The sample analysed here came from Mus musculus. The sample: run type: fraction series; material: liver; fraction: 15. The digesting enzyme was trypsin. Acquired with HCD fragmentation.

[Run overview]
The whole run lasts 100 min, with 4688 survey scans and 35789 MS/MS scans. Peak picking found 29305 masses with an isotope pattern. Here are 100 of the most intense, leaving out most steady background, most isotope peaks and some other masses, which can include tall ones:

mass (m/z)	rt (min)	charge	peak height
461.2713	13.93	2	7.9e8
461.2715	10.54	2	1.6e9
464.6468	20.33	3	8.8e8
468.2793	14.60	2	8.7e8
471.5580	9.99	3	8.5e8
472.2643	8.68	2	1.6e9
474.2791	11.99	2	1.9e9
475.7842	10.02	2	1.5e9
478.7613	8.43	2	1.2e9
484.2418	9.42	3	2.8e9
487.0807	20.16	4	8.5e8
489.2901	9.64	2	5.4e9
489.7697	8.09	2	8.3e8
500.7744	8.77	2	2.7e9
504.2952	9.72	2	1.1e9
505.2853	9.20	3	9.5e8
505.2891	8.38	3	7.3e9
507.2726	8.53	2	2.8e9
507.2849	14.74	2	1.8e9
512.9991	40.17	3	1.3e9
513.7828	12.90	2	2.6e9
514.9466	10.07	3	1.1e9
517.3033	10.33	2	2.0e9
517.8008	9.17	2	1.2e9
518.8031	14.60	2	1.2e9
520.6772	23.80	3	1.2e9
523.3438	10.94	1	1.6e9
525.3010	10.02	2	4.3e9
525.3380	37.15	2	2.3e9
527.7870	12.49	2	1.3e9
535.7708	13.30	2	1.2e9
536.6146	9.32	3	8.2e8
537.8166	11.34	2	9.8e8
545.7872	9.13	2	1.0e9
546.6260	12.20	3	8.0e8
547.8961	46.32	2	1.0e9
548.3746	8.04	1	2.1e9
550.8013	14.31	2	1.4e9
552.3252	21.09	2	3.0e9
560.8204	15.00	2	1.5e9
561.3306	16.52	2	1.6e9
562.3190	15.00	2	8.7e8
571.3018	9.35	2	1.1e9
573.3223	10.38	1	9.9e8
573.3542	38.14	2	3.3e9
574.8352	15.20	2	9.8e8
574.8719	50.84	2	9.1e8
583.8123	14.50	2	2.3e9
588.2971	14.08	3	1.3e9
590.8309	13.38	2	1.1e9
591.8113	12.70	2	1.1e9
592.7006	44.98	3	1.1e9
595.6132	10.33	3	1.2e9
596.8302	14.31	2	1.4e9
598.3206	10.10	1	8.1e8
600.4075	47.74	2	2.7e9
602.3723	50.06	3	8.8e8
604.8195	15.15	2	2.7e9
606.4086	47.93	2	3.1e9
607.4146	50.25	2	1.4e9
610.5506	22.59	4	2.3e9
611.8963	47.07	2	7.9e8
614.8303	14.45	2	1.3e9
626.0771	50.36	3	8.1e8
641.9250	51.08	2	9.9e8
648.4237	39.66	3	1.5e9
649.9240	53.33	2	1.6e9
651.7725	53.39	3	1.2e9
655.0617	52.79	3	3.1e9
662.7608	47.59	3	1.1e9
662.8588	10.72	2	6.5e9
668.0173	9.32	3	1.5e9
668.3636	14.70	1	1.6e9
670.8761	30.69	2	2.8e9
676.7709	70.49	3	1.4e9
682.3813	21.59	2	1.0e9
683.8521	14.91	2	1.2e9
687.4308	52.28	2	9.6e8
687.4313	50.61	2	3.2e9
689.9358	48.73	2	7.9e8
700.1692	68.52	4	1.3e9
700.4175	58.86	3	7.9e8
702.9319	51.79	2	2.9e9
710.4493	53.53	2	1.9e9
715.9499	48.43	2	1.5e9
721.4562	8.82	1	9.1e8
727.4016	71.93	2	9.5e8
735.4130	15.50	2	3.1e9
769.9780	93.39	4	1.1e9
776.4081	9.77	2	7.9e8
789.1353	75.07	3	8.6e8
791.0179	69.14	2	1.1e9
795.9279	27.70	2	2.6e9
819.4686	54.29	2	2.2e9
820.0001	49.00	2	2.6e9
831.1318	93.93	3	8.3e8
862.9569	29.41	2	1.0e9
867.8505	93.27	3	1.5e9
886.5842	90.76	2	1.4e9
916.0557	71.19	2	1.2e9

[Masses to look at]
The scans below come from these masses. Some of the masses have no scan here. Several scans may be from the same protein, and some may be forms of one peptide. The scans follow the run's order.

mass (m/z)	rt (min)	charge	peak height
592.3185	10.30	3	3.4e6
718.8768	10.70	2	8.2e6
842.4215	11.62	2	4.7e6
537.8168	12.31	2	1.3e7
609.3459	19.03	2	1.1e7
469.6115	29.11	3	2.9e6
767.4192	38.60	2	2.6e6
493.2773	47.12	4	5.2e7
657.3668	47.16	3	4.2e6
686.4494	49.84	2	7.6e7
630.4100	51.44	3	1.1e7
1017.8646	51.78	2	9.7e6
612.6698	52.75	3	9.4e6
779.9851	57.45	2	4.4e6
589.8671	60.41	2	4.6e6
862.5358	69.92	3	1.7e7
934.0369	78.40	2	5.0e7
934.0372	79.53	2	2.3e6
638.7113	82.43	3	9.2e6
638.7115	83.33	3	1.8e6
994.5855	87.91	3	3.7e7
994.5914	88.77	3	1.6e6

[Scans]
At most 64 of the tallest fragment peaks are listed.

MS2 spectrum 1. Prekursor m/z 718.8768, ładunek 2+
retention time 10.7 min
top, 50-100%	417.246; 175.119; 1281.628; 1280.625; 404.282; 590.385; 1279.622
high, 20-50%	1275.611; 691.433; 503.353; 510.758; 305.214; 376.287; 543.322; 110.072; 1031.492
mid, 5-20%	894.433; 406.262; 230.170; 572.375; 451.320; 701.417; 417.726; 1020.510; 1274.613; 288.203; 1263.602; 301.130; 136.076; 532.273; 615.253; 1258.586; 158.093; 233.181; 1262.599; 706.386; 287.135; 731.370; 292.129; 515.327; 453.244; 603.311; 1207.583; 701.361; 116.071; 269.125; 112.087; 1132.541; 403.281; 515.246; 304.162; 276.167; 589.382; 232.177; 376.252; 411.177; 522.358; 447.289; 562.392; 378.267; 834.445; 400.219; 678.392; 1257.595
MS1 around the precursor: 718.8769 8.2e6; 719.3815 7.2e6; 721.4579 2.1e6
Explained peaks: y1 +R (175.119) | y2 +E (304.162) | y3 +I (417.246) | y4 +D (532.273) | y5 +A (603.311) | y6 +Q (731.370) | y7 +Y (894.433) | y8 +H (1031.492) | b1 +[+304.2071]-T (406.262) | b2 +H (543.322) | b3 +Y (706.386) | b4 +Q (834.445) | b4(2+) (417.726) | b5(2+) +A (453.244) | b6 +D (1020.510) | b6(2+) (510.758) | y1-NH3 (158.093) | y2-NH3 (287.135) | y3-NH3 (400.219) | y4-NH3 (515.246) | a1 (378.267) | a2 (515.327) | a3 (678.392) | imm. H (110.072) | imm. R-NH3 (112.087) | imm. Y (136.076) | whole tag (305.214)
Rank 1: [+304.2071]-THYQADIER 99%

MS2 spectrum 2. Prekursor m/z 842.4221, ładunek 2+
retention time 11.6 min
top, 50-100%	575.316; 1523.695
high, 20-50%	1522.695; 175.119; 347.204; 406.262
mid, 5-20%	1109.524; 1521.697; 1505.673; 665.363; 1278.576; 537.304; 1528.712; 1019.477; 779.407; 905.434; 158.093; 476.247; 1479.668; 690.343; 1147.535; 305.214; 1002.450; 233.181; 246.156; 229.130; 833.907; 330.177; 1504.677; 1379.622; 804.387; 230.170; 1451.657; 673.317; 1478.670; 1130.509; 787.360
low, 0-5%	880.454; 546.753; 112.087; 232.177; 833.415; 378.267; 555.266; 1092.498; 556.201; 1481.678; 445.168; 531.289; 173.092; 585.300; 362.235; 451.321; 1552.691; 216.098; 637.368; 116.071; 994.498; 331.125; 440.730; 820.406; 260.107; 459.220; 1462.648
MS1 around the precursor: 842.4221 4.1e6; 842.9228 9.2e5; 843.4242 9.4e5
Explained peaks: y1 +R (175.119) | y2 +A (246.156) | y3 +T (347.204) | y4 +E (476.247) | y5 +V (575.316) | y6 +D (690.343) | y7 +N (804.387) | y8 +T (905.434) | y9 +N (1019.477) | y10 +Q (1147.535) | y11 +M (1278.576) | b1 +[+304.2071]-T (406.262) | b2 +M (537.304) | b3 +Q (665.363) | b4 +N (779.407) | b5 +T (880.454) | b6 +N (994.498) | b7 +D (1109.524) | y1-NH3 (158.093) | y2-NH3 (229.130) | y3-NH3 (330.177) | y4-NH3 (459.220) | y6-NH3 (673.317) | y7-NH3 (787.360) | y9-NH3 (1002.450) | y10-NH3 (1130.509) | b7-NH3 (1092.498) | a1 (378.267) | a3 (637.368) | p-H2O(2+) (833.415) | p-NH3(2+) (833.907) | int TA (173.092) | int NT (216.098) | int MQ (260.107) | int TND (331.125) | int NTND (445.168) | imm. R-NH3 (112.087) | whole tag (305.214)
Rank 1: [+304.2071]-TMQNTNDVETAR 99%

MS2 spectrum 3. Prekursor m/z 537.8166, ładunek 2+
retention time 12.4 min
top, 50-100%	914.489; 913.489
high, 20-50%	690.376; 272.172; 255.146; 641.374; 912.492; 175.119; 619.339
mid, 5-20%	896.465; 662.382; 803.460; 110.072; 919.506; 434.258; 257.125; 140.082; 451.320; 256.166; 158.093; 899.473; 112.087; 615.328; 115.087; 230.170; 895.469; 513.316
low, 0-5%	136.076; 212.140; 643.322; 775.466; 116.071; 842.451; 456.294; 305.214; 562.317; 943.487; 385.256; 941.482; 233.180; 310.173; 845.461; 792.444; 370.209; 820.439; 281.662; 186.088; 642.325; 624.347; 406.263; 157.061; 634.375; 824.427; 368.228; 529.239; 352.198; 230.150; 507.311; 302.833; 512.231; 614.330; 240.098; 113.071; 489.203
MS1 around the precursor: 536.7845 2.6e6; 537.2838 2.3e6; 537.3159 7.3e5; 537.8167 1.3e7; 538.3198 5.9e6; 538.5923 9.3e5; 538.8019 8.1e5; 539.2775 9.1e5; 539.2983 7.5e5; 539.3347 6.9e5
Explained peaks: y1 +R (175.119) | y2 +P (272.172) | y3 +I (385.256) | y4 +A (456.294) | y5 +G (513.316) | y6 +Q (641.374) | b1 +[+304.2071]-E (434.258) | b2 +Q (562.317) | b3 +G (619.339) | b4 +A (690.376) | b5 +I (803.460) | y1-NH3 (158.093) | y2-NH3 (255.146) | y3-NH3 (368.228) | y6-NH3 (624.347) | a1 (406.263) | a4 (662.382) | a5 (775.466) | int QGA (257.125) | int QGAI (370.209) | imm. R-NH3 (112.087) | whole tag (305.214)
Rank 1: [+304.2071]-EQGAIPR 99%

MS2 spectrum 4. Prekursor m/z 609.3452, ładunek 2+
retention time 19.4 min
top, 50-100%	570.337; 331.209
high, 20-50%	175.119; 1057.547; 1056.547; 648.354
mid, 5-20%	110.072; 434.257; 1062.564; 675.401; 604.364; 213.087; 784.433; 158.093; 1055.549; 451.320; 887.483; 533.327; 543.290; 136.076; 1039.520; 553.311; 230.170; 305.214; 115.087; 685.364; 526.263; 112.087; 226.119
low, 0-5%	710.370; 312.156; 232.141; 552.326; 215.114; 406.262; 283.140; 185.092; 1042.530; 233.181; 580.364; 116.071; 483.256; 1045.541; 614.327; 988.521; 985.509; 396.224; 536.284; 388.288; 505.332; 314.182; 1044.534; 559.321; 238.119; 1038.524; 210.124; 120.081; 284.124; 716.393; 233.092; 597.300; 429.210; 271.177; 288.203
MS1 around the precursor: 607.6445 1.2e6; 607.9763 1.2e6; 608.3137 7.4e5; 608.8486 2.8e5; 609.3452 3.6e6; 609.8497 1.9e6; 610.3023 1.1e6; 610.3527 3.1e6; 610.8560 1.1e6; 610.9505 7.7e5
Explained peaks: y1 +R (175.119) | y2 +G (232.141) | y3 +V (331.209) | y5 +PD (543.290) | y6 +A (614.327) | y7 +A (685.364) | y8 +V (784.433) | b1 +[+304.2071]-E (434.257) | b2 +V (533.327) | b3 +A (604.364) | b4 +A (675.401) | b6 +PD (887.483) | y1-NH3 (158.093) | y2-NH3 (215.114) | y3-NH3 (314.182) | y4-NH3 (429.210) | y5-NH3 (526.263) | y6-NH3 (597.300) | a1 (406.262) | a2 (505.332) | int APD (284.124) | int PDV (312.156) | imm. R-NH3 (112.087) | whole tag (305.214)
Rank 1: [+304.2071]-EVAAPDVGR 99%

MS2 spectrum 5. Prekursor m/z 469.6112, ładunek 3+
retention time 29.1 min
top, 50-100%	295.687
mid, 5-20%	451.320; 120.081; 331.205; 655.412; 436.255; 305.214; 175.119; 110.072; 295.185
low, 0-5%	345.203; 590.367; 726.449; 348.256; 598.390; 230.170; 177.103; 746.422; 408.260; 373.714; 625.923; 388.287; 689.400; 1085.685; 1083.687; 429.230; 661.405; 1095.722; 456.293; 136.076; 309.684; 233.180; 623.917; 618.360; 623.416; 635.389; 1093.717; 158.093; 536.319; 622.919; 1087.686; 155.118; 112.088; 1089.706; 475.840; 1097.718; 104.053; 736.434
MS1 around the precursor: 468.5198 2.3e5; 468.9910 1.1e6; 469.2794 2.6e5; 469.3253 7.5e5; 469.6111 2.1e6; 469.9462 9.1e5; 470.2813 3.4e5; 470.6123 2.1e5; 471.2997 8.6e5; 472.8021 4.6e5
Explained peaks: y1 +R (175.119) | y5 (618.360) | y5(2+) (309.684) | y6 +A (689.400) | y6(2+) (345.203) | y7 +G (746.422) | y7(2+) (373.714) | b2 +[+304.2071]-ER (590.367) | b2(2+) (295.687) | b3 +A (661.405) | b3(2+) (331.205) | y1-NH3 (158.093) | imm. R-NH3 (112.088) | whole tag (305.214)
Rank 1: [+304.2071]-ERAGATVSRR 90%

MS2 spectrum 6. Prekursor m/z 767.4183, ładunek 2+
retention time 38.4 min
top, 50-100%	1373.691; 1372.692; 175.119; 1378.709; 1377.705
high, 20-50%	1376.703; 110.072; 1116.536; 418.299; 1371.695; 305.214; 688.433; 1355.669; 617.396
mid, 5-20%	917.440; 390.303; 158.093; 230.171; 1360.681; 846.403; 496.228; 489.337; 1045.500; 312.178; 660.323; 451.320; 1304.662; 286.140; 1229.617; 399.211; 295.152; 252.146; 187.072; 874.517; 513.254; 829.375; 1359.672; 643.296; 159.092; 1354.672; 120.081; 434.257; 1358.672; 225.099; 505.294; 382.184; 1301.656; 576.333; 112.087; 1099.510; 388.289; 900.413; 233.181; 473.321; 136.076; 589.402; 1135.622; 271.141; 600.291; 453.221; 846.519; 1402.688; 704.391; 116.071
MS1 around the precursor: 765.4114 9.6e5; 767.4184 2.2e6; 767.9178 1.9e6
Explained peaks: y1 +R (175.119) | y2 +H (312.178) | y3 +S (399.211) | y4 +N (513.254) | y5 +F (660.323) | y6 +W (846.403) | y7 +A (917.440) | y8 +Q (1045.500) | y9 +A (1116.536) | b1 +[+304.2071]-L (418.299) | b2 +A (489.337) | b3 +Q (617.396) | b4 +A (688.433) | b5 +W (874.517) | b7 +FN (1135.622) | y1-NH3 (158.093) | y2-NH3 (295.152) | y3-NH3 (382.184) | y4-NH3 (496.228) | y5-NH3 (643.296) | y6-NH3 (829.375) | y7-NH3 (900.413) | y9-NH3 (1099.510) | a1 (390.303) | a3 (589.402) | a5 (846.519) | int SH (225.099) | int AQA (271.141) | imm. H (110.072) | imm. R-NH3 (112.087) | imm. F (120.081) | imm. W (159.092) | whole tag (305.214)
Rank 1: [+304.2071]-LAQAWFNSHR 99%

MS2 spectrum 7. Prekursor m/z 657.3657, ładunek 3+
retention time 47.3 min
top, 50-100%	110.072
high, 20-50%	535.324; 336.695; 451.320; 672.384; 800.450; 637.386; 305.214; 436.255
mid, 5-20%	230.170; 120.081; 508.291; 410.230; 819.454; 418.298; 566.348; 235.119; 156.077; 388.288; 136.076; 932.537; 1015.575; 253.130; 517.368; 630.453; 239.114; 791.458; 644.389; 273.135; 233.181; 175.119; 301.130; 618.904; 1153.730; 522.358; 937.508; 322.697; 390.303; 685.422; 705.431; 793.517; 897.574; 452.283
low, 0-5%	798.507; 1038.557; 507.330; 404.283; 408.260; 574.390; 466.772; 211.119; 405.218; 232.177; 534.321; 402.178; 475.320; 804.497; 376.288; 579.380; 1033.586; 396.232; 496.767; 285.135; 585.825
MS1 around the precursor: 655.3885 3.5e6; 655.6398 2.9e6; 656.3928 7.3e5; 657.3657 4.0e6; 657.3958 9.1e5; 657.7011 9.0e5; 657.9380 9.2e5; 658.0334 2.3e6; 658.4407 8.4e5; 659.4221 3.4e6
Explained peaks: y1 +K[+304.2071] (451.320) | y2 +D (566.348) | y3 +A (637.386) | y4 +Y (800.450) | y5 +H (937.508) | y6 +T (1038.557) | b1 +[+304.2071]-M (436.255) | b2 +V (535.324) | b3 +H (672.384) | b3(2+) (336.695) | b4 +F (819.454) | b4(2+) (410.230) | b5 +L (932.537) | b5(2+) (466.772) | b6 +T (1033.586) | b7(2+) +H (585.825) | b6-H2O (1015.575) | b6-H2O(2+) (508.291) | a1 (408.260) | a2 (507.330) | a3 (644.389) | a4 (791.458) | int TH-CO (211.119) | int TH (239.114) | int HY-CO (273.135) | int HF (285.135) | int HY (301.130) | int THY (402.178) | imm. H (110.072) | imm. F (120.081) | imm. Y (136.076) | whole tag (305.214)
Rank 1: [+304.2071]-MVHFLTHYADK[+304.2071] 99%

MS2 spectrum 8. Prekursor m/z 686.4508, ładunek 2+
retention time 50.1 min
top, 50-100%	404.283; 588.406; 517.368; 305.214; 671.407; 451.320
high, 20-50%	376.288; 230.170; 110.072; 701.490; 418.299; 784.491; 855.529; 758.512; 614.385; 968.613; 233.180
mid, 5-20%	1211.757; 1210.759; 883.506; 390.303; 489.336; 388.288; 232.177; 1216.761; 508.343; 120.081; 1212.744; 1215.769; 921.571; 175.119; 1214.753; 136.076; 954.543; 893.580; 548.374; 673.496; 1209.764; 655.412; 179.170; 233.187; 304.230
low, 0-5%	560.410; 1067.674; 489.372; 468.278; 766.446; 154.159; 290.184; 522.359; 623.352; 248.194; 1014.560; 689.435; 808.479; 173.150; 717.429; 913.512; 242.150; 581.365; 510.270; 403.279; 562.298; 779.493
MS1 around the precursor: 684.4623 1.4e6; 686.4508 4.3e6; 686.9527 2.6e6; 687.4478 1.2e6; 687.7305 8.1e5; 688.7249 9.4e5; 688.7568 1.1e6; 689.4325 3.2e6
Explained peaks: y1 +K[+304.2071] (451.320) | y2 +Y (614.385) | y3 +G (671.407) | y4 +L (784.491) | y5 +A (855.529) | y6 +L (968.613) | b1 +[+304.2071]-V (404.283) | b2 +L (517.368) | b3 +A (588.406) | b4 +L (701.490) | b5 +G (758.512) | b6 +Y (921.571) | a1 (376.288) | a2 (489.372) | a3 (560.410) | a4 (673.496) | a6 (893.580) | int ALG (242.150) | imm. Y (136.076) | whole tag (305.214)
Rank 1: [+304.2071]-VLALGYK[+304.2071] 99%
Probably mixed in: [+304.2071]-IAPMFGK[+304.2071]/2 at m/z 686.42, with b2 (489.336) | y2 (508.343) | y3 (655.412) | b4 (717.429) | y5 (883.506) | y6 (954.543)

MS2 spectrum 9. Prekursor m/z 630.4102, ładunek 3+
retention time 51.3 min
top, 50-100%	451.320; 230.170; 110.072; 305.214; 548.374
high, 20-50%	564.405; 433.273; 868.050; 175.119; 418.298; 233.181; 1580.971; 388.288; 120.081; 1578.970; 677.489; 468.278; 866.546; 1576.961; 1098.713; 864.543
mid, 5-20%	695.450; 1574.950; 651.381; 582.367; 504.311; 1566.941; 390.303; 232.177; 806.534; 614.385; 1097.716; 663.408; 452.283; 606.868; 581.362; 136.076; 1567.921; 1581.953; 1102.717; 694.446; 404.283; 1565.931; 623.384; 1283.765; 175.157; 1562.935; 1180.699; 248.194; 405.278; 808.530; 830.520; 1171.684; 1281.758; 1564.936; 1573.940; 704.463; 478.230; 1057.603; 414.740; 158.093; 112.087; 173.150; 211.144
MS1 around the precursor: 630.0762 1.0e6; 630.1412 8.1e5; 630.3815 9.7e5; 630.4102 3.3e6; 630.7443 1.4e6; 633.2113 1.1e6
Explained peaks: y1 +K[+304.2071] (451.320) | y2 +L (564.405) | y3 +L (677.489) | y4 +E (806.534) | b1 +[+304.2071]-Q (433.273) | b2 +A (504.311) | b3 +F (651.381) | b5(2+) +K[+304.2071]E (606.868) | b6(2+) +L (663.408) | a1 (405.278) | a3 (623.384) | imm. F (120.081) | whole tag (305.214)
Rank 1: [+304.2071]-QAFK[+304.2071]ELLK[+304.2071] 99%

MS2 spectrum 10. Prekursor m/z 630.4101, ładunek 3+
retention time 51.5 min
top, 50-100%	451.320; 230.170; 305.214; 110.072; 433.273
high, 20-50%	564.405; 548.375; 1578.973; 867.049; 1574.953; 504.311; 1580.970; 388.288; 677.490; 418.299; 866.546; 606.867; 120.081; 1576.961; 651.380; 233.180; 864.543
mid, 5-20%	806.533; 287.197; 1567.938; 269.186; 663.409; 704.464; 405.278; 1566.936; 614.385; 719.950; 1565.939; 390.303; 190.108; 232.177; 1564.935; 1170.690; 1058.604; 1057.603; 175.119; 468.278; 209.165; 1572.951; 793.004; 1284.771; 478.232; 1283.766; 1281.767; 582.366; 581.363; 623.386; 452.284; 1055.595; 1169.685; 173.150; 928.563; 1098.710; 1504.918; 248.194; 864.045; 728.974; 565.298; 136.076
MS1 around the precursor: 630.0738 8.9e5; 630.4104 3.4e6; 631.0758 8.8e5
The same precursor as scan 9 and at about the same time. The peaks in common include scan 9's b2, b3, b5(2+), b6(2+), y1, y2, y3 and y4.
Explained peaks: y1 +K[+304.2071] (451.320) | y2 +L (564.405) | y3 +L (677.490) | y4 +E (806.533) | y7(2+) +AFK[+304.2071] (728.974) | b1 +[+304.2071]-Q (433.273) | b2 +A (504.311) | b3 +F (651.380) | b5(2+) +K[+304.2071]E (606.867) | b6(2+) +L (663.409) | b7(2+) +L (719.950) | a1 (405.278) | a3 (623.386) | imm. F (120.081) | whole tag (305.214)
Rank 1: [+304.2071]-QAFK[+304.2071]ELLK[+304.2071] 99%

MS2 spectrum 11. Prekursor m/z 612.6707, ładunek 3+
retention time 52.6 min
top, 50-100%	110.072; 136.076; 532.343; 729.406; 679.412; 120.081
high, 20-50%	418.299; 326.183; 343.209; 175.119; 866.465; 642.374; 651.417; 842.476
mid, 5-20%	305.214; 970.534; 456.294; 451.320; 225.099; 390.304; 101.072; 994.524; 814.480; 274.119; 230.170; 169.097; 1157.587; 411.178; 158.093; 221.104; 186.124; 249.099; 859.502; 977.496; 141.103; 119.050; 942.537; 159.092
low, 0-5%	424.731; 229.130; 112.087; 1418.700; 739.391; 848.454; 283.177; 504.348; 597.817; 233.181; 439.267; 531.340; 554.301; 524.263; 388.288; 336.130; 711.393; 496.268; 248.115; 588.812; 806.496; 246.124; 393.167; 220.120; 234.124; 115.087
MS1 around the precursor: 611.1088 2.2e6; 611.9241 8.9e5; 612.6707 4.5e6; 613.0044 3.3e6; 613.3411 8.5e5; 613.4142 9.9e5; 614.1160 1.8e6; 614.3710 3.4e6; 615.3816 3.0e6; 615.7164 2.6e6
Explained peaks: y1 +R (175.119) | y3 +PA (343.209) | y4 +L (456.294) | y5 +W (642.374) | y6 +S (729.406) | y7 +H (866.465) | y8 +Q (994.524) | y9 +Y (1157.587) | y11 +NF (1418.700) | b1 +[+304.2071]-L (418.299) | b2 +N (532.343) | b3 +F (679.412) | b4 +Y (842.476) | b5 +Q (970.534) | b6(2+) +H (554.301) | b7(2+) +S (597.817) | y1-NH3 (158.093) | y2-NH3 (229.130) | y3-NH3 (326.183) | y4-NH3 (439.267) | y6-H2O (711.393) | y7-H2O (848.454) | y7-H2O(2+) (424.731) | y8-NH3 (977.496) | b7-H2O(2+) (588.812) | a1 (390.304) | a2 (504.348) | a3 (651.417) | a4 (814.480) | a5 (942.537) | int PA-CO (141.103) | int PA (169.097) | int HS (225.099) | int SW-CO (246.124) | int SW (274.119) | int HSW-H2O (393.167) | int HSW (411.178) | int HSWL (524.263) | imm. Q (101.072) | imm. H (110.072) | imm. R-NH3 (112.087) | imm. F (120.081) | imm. Y (136.076) | imm. W (159.092) | whole tag (305.214)
Rank 1: [+304.2071]-LNFYQHSWLPAR 99%

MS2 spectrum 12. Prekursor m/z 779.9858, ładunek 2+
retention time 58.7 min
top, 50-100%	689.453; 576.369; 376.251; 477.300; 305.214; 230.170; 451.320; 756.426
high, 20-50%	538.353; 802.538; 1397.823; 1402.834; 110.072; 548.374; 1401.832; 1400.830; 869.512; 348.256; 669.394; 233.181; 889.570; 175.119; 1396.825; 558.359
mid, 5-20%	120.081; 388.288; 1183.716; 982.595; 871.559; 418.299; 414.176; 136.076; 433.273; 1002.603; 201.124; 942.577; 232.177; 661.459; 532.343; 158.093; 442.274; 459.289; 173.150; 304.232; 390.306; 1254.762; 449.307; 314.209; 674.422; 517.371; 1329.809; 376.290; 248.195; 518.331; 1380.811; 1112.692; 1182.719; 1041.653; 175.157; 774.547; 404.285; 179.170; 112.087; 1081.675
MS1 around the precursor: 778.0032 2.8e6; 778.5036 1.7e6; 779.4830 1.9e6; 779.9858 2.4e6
Explained peaks: y1 +R (175.119) | y9 (942.577) | y10 +V (1041.653) | y11 +A (1112.692) | y12 +A (1183.716) | b1 +[+304.2071]-A (376.251) | b3 +AA (518.331) | b5 +VG (674.422) | y1-NH3 (158.093) | a1 (348.256) | imm. R-NH3 (112.087) | whole tag (305.214)
Rank 1: [+304.2071]-AAAVGIAQVVISR 90%

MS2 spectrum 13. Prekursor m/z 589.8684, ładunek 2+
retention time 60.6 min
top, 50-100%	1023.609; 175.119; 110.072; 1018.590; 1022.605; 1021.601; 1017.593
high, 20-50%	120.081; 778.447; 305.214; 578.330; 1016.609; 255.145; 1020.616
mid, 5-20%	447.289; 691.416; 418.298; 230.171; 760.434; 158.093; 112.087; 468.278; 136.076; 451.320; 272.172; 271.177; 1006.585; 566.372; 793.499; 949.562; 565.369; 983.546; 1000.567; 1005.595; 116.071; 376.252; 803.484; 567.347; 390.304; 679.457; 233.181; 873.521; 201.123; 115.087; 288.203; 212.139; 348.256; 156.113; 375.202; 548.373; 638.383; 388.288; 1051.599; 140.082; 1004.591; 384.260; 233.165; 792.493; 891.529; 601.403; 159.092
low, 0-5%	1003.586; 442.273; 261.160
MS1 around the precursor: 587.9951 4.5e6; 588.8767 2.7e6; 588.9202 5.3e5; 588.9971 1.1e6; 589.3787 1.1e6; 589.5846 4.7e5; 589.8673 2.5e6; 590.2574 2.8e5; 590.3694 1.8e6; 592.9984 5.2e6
Explained peaks: y1 +R (175.119) | y2 +L (288.203) | y5 +LSL (601.403) | y7 +AM (803.484) | b1 +[+304.2071]-A (376.252) | b2 +A (447.289) | b3 +M (578.330) | b4 +L (691.416) | b5 +S (778.447) | b6 +L (891.529) | y1-NH3 (158.093) | y2-NH3 (271.177) | y3-NH3 (384.260) | b5-H2O (760.434) | b6-H2O (873.521) | a1 (348.256) | imm. R-NH3 (112.087) | whole tag (305.214)
Rank 1: [+304.2071]-AAMLSLLR 99%

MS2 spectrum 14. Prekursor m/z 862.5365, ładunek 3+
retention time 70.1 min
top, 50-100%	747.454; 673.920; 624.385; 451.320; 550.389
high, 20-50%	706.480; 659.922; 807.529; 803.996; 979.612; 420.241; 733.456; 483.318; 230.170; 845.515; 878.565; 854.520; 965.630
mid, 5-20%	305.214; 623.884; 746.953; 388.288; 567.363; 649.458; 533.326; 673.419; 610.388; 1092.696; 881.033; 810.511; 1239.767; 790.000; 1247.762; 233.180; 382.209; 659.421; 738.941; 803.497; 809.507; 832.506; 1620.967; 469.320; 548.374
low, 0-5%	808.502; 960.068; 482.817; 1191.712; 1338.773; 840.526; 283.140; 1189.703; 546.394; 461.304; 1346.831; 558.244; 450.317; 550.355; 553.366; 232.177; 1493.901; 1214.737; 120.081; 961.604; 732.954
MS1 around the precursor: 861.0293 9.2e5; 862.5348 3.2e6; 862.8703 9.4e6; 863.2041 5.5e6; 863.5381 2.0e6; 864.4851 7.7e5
Explained peaks: y1 +K[+304.2071] (451.320) | y2 +V (550.389) | y3 +V (649.458) | y4 +G (706.480) | y5 +T (807.529) | y6 +A (878.565) | y7 +T (979.612) | y8 +I (1092.696) | y9 +F (1239.767) | y13 (1620.967) | b1 +[+304.2071]-D (420.241) | b2 +I (533.326) | b3 +K[+304.2071] (965.630) | b3(2+) (483.318) | b5(2+) +PA (567.363) | b6 +N (1247.762) | b6(2+) (624.385) | b7 +V (1346.831) | b7(2+) (673.920) | b8 +F (1493.901) | b8(2+) (747.454) | b9(2+) +I (803.996) | b10(2+) +T (854.520) | y7-H2O (961.604) | b8-NH3(2+) (738.941) | b10-H2O(2+) (845.515) | b11-H2O(2+) (881.033) | b13-H2O(2+) (960.068) | int PAN (283.140) | int PANV (382.209) | int IK[+304.2071] (546.394) | imm. F (120.081) | whole tag (305.214)
Rank 1: [+304.2071]-DIK[+304.2071]PANVFITATGVVK[+304.2071] 99%

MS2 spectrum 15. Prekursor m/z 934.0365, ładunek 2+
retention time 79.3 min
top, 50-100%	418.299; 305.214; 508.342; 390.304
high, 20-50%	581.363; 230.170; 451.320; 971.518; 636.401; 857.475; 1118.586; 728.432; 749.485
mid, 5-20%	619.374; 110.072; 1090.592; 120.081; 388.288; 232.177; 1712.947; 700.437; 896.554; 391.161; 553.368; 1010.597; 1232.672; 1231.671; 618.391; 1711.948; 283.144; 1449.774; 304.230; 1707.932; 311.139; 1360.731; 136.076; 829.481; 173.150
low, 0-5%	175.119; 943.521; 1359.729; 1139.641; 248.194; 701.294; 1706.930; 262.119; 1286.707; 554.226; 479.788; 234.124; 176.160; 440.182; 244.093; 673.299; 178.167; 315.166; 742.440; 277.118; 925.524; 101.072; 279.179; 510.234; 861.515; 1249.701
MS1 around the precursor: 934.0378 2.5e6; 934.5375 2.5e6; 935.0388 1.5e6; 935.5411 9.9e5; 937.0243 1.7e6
Explained peaks: y1 +K[+304.2071] (451.320) | y2 +G (508.342) | y3 +Q (636.401) | y4 +L (749.485) | y5 +F (896.554) | y6 +N (1010.597) | y7 +E (1139.641) | y8 +F (1286.707) | y9 +Y (1449.774) | b1 +[+304.2071]-I (418.299) | b2 +Y (581.363) | b3 +F (728.432) | b4 +E (857.475) | b5 +N (971.518) | b6 +F (1118.586) | b7 +L (1231.671) | b8 +Q (1359.729) | y3-H2O (618.391) | y3-NH3 (619.374) | a1 (390.304) | a2 (553.368) | a3 (700.437) | a4 (829.481) | a5 (943.521) | a6 (1090.592) | p-NH3(2+) (925.524) | int NF-CO (234.124) | int EN (244.093) | int NF (262.119) | int FE (277.118) | int YF-CO (283.144) | int YF (311.139) | int FEN (391.161) | int YFE (440.182) | int YFEN (554.226) | imm. Q (101.072) | imm. F (120.081) | imm. Y (136.076) | whole tag (305.214) | b7 13C (1232.672) | b8 13C (1360.731)
Rank 1: [+304.2071]-IYFENFLQGK[+304.2071] 99%

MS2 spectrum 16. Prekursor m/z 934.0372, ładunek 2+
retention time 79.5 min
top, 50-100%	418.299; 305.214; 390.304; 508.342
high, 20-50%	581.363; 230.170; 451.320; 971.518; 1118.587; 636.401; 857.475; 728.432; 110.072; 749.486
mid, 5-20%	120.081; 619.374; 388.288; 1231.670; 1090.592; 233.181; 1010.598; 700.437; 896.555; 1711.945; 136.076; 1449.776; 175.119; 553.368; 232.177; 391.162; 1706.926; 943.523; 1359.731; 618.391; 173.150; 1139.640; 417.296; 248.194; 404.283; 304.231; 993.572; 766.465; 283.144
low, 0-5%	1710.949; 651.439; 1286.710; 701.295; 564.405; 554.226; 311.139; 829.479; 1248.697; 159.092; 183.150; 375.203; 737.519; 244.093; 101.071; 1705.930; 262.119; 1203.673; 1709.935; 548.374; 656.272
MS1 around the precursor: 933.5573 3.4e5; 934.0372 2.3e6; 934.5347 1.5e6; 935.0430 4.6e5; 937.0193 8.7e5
The same precursor as scan 15 and at about the same time. The peaks in common include that scan's y2, y3, y4, y5, y6, y7, y8 and y9.
Explained peaks: y1 +K[+304.2071] (451.320) | y2 +G (508.342) | y3 +Q (636.401) | y4 +L (749.486) | y5 +F (896.555) | y6 +N (1010.598) | y7 +E (1139.640) | y8 +F (1286.710) | y9 +Y (1449.776) | b1 +[+304.2071]-I (418.299) | b2 +Y (581.363) | b3 +F (728.432) | b4 +E (857.475) | b5 +N (971.518) | b6 +F (1118.587) | b7 +L (1231.670) | b8 +Q (1359.731) | y3-H2O (618.391) | y3-NH3 (619.374) | y6-NH3 (993.572) | a1 (390.304) | a2 (553.368) | a3 (700.437) | a4 (829.479) | a5 (943.523) | a6 (1090.592) | a7 (1203.673) | int EN (244.093) | int NF (262.119) | int YF-CO (283.144) | int YF (311.139) | int NFL (375.203) | int FEN (391.162) | int YFEN (554.226) | imm. Q (101.071) | imm. F (120.081) | imm. Y (136.076) | whole tag (305.214)
Rank 1: [+304.2071]-IYFENFLQGK[+304.2071] 99%

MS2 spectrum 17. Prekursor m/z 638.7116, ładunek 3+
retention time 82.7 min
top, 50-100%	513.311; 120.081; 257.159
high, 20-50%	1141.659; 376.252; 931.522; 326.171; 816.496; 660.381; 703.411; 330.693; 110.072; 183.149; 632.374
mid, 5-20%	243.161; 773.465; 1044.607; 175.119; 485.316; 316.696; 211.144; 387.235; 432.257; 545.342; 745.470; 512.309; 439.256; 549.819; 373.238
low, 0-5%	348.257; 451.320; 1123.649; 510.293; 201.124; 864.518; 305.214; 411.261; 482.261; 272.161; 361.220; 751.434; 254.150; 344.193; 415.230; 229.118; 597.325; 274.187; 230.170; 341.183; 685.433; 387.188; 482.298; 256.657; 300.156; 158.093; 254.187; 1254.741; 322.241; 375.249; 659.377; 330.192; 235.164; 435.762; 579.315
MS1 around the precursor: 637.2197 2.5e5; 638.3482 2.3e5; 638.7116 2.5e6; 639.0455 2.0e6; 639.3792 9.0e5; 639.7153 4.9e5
Explained peaks: y1 +R (175.119) | y2 +V (274.187) | y3 +S (361.220) | y4 +A (432.257) | y5 +L (545.342) | y6 +S (632.374) | y7 +A (703.411) | y8 +L (816.496) | y9 +D (931.522) | y10 +L (1044.607) | y11 +P (1141.659) | y12 +L (1254.741) | b1 +[+304.2071]-A (376.252) | b2 +H (513.311) | b2(2+) (257.159) | b3 +F (660.381) | b3(2+) (330.693) | b4 +L (773.465) | b4(2+) (387.235) | b5(2+) +P (435.762) | b7(2+) +LD (549.819) | y1-NH3 (158.093) | y3-NH3 (344.193) | y4-NH3 (415.230) | y11-H2O (1123.649) | a1 (348.257) | a2 (485.316) | a4 (745.470) | int LP-CO (183.149) | int SL (201.124) | int LP (211.144) | int LD (229.118) | int LAS-H2O (254.150) | int LAS (272.161) | int DLA (300.156) | int PLD (326.171) | int DLAS (387.188) | int LPLD (439.256) | int PLDLA (510.293) | int PLDLAS (597.325) | imm. H (110.072) | imm. F (120.081) | whole tag (305.214)
Rank 1: [+304.2071]-AHFLPLDLASLASVR 99%

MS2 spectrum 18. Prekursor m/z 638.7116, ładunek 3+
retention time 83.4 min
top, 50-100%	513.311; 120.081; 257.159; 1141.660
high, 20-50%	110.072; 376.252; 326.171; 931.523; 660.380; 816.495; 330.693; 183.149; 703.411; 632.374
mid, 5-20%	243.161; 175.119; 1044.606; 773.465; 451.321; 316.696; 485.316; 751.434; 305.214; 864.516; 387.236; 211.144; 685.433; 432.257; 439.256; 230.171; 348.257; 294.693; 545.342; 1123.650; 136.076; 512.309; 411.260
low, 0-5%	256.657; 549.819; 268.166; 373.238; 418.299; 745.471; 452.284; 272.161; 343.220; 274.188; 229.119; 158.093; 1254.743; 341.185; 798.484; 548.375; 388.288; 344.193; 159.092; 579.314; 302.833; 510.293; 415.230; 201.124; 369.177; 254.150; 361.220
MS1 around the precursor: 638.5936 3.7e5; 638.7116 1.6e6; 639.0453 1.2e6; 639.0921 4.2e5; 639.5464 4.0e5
The same precursor as scan 17. Shared peaks include that scan's y5, y6, y7, y8, y9, y10, y11 and y12.
Explained peaks: y1 +R (175.119) | y2 +V (274.188) | y3 +S (361.220) | y4 +A (432.257) | y5 +L (545.342) | y6 +S (632.374) | y7 +A (703.411) | y8 +L (816.495) | y9 +D (931.523) | y10 +L (1044.606) | y11 +P (1141.660) | y12 +L (1254.743) | b1 +[+304.2071]-A (376.252) | b2 +H (513.311) | b2(2+) (257.159) | b3 +F (660.380) | b3(2+) (330.693) | b4 +L (773.465) | b4(2+) (387.236) | b7(2+) +PLD (549.819) | y1-NH3 (158.093) | y3-NH3 (344.193) | y4-NH3 (415.230) | y8-H2O (798.484) | y11-H2O (1123.650) | a1 (348.257) | a2 (485.316) | a4 (745.471) | int LP-CO (183.149) | int SL (201.124) | int LP (211.144) | int LD (229.119) | int LAS-H2O (254.150) | int LAS (272.161) | int PLD (326.171) | int LPLD (439.256) | int PLDLA (510.293) | imm. H (110.072) | imm. F (120.081) | whole tag (305.214)
Rank 1: [+304.2071]-AHFLPLDLASLASVR 99%

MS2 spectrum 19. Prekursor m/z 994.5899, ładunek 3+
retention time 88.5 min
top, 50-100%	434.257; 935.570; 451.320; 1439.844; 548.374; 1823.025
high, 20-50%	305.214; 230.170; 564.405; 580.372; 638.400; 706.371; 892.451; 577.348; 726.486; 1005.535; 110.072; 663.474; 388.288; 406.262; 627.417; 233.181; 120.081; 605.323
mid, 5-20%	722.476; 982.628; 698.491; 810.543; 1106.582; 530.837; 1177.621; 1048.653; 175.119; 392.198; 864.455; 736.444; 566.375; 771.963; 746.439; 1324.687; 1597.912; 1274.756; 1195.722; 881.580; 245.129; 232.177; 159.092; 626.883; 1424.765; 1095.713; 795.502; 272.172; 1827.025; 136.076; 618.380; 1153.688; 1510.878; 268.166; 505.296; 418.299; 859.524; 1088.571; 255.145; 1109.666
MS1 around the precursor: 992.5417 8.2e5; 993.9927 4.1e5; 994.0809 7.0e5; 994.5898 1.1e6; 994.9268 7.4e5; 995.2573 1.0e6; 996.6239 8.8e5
Explained peaks: y1 +R (175.119) | y2 +P (272.172) | y6 (638.400) | y9 +PTV (935.570) | y10 +I (1048.653) | y11 +F (1195.722) | y13 +PF (1439.844) | y14 +A (1510.878) | y15 +S (1597.912) | y17 +PQ (1823.025) | y21(2+) (1274.756) | b1 +[+304.2071]-E (434.257) | b4(2+) +PPK[+304.2071] (530.837) | b5(2+) +V (580.372) | b8(2+) +PQS (736.444) | b9(2+) +A (771.963) | y2-NH3 (255.145) | a1 (406.262) | int PGL (268.166) | int PFF (392.198) | int PPK[+304.2071] (627.417) | int PPK[+304.2071]V (726.486) | imm. F (120.081) | whole tag (305.214)
Rank 1: [+304.2071]-EPPK[+304.2071]VPQSAPFFIPTVPGLVPR 99%
Probably mixed in: [+304.2071]-EGNTWLTAFVLK[+304.2071]/2 at m/z 994.08, with y1 (451.320) | y2 (564.405) | b3 (605.323) | y3 (663.474) | b4 (706.371) | y4 (810.543) | y5 (881.580) | b5 (892.451) | y6 (982.628) | b6 (1005.535) | y7 (1095.713) | b7 (1106.582) | b8 (1177.621) | b9 (1324.687)

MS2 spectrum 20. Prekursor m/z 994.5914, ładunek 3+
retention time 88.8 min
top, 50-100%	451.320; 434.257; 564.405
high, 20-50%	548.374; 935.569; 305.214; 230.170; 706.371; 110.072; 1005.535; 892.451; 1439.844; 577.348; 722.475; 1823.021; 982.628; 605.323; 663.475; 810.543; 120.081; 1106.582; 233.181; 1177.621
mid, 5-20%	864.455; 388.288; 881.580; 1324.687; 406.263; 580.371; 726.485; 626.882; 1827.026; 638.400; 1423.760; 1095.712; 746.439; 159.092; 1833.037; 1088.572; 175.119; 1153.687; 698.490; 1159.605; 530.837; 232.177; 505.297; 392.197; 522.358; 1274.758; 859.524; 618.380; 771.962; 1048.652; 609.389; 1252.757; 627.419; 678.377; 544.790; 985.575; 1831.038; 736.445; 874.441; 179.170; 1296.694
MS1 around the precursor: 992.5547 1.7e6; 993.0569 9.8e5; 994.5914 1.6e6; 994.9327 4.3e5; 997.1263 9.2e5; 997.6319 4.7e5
The same precursor as scan 19 and at about the same time. The peaks in common include scan 19's b9(2+), y1, y6, y9, y10, y13, y17 and y21(2+).
Explained peaks: y1 +R (175.119) | y6 (638.400) | y9 +PTV (935.569) | y10 +I (1048.652) | y13 +PFF (1439.844) | y17 (1823.021) | y21(2+) (1274.758) | b1 +[+304.2071]-E (434.257) | b4(2+) +PPK[+304.2071] (530.837) | b5(2+) +V (580.371) | b8(2+) +PQS (736.445) | b9(2+) +A (771.962) | a1 (406.263) | int PFF (392.197) | int PPK[+304.2071] (627.419) | int PPK[+304.2071]V (726.485) | imm. F (120.081) | whole tag (305.214)
Rank 1: [+304.2071]-EPPK[+304.2071]VPQSAPFFIPTVPGLVPR 90%
Probably mixed in: [+304.2071]-EGNTWLTAFVLK[+304.2071]/2 at m/z 994.08, with y1 (451.320) | y2 (564.405) | b3 (605.323) | y3 (663.475) | b4 (706.371) | y4 (810.543) | y5 (881.580) | b5 (892.451) | y6 (982.628) | b6 (1005.535) | y7 (1095.712) | b7 (1106.582) | b8 (1177.621) | b9 (1324.687) | b10 (1423.760)

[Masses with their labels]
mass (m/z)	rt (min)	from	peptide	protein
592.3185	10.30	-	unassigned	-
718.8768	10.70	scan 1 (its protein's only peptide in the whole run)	[+304.2071]-THYQADIER	Acsl3 (rests on one peptide)
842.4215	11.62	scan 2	[+304.2071]-TMQNTNDVETAR	Ctnnb1
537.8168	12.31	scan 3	[+304.2071]-EQGAIPR	Ctnnb1
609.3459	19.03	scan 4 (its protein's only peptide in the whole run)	[+304.2071]-EVAAPDVGR	Flot2 (rests on one peptide)
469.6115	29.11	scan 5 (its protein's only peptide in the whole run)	[+304.2071]-ERAGATVSRR	Gramd4 (rests on one peptide)
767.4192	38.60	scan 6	[+304.2071]-LAQAWFNSHR	Ccdc47
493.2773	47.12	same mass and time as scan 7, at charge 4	[+304.2071]-MVHFLTHYADK[+304.2071]	Ccdc47
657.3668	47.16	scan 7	[+304.2071]-MVHFLTHYADK[+304.2071]	Ccdc47
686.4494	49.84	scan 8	[+304.2071]-VLALGYK[+304.2071]	Atp13a1
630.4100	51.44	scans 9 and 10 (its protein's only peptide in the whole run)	[+304.2071]-QAFK[+304.2071]ELLK[+304.2071]	Prpf40a (rests on one peptide)
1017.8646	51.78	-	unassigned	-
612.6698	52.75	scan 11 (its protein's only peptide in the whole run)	[+304.2071]-LNFYQHSWLPAR	Myg1 (rests on one peptide)
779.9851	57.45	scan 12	[+304.2071]-AAAVGIAQVVISR	Sfxn2
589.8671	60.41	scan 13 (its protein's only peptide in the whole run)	[+304.2071]-AAMLSLLR	Chuk (rests on one peptide)
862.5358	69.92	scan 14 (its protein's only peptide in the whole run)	[+304.2071]-DIK[+304.2071]PANVFITATGVVK[+304.2071]	Nek7 (rests on one peptide)
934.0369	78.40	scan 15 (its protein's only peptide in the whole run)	[+304.2071]-IYFENFLQGK[+304.2071]	Sult2a8 (rests on one peptide)
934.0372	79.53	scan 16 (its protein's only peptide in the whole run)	[+304.2071]-IYFENFLQGK[+304.2071]	Sult2a8 (rests on one peptide)
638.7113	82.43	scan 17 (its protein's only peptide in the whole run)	[+304.2071]-AHFLPLDLASLASVR	Dhrsx (rests on one peptide)
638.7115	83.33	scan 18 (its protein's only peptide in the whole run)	[+304.2071]-AHFLPLDLASLASVR	Dhrsx (rests on one peptide)
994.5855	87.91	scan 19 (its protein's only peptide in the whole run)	[+304.2071]-EPPK[+304.2071]VPQSAPFFIPTVPGLVPR	Wdr36 (rests on one peptide)
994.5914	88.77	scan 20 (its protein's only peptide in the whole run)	[+304.2071]-EPPK[+304.2071]VPQSAPFFIPTVPGLVPR	Wdr36 (rests on one peptide)

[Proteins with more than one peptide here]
- Scans 2 and 3: 2 peptides of Catenin beta-1 (Ctnnb1, Q02248). These scans cover residues 201-212 and 529-535 of its 781 residues.
- Scans 6 and 7: 2 peptides of PAT complex subunit CCDC47 (Ccdc47, Q9D024). These scans cover residues 163-172 and 317-327 of its 483 residues.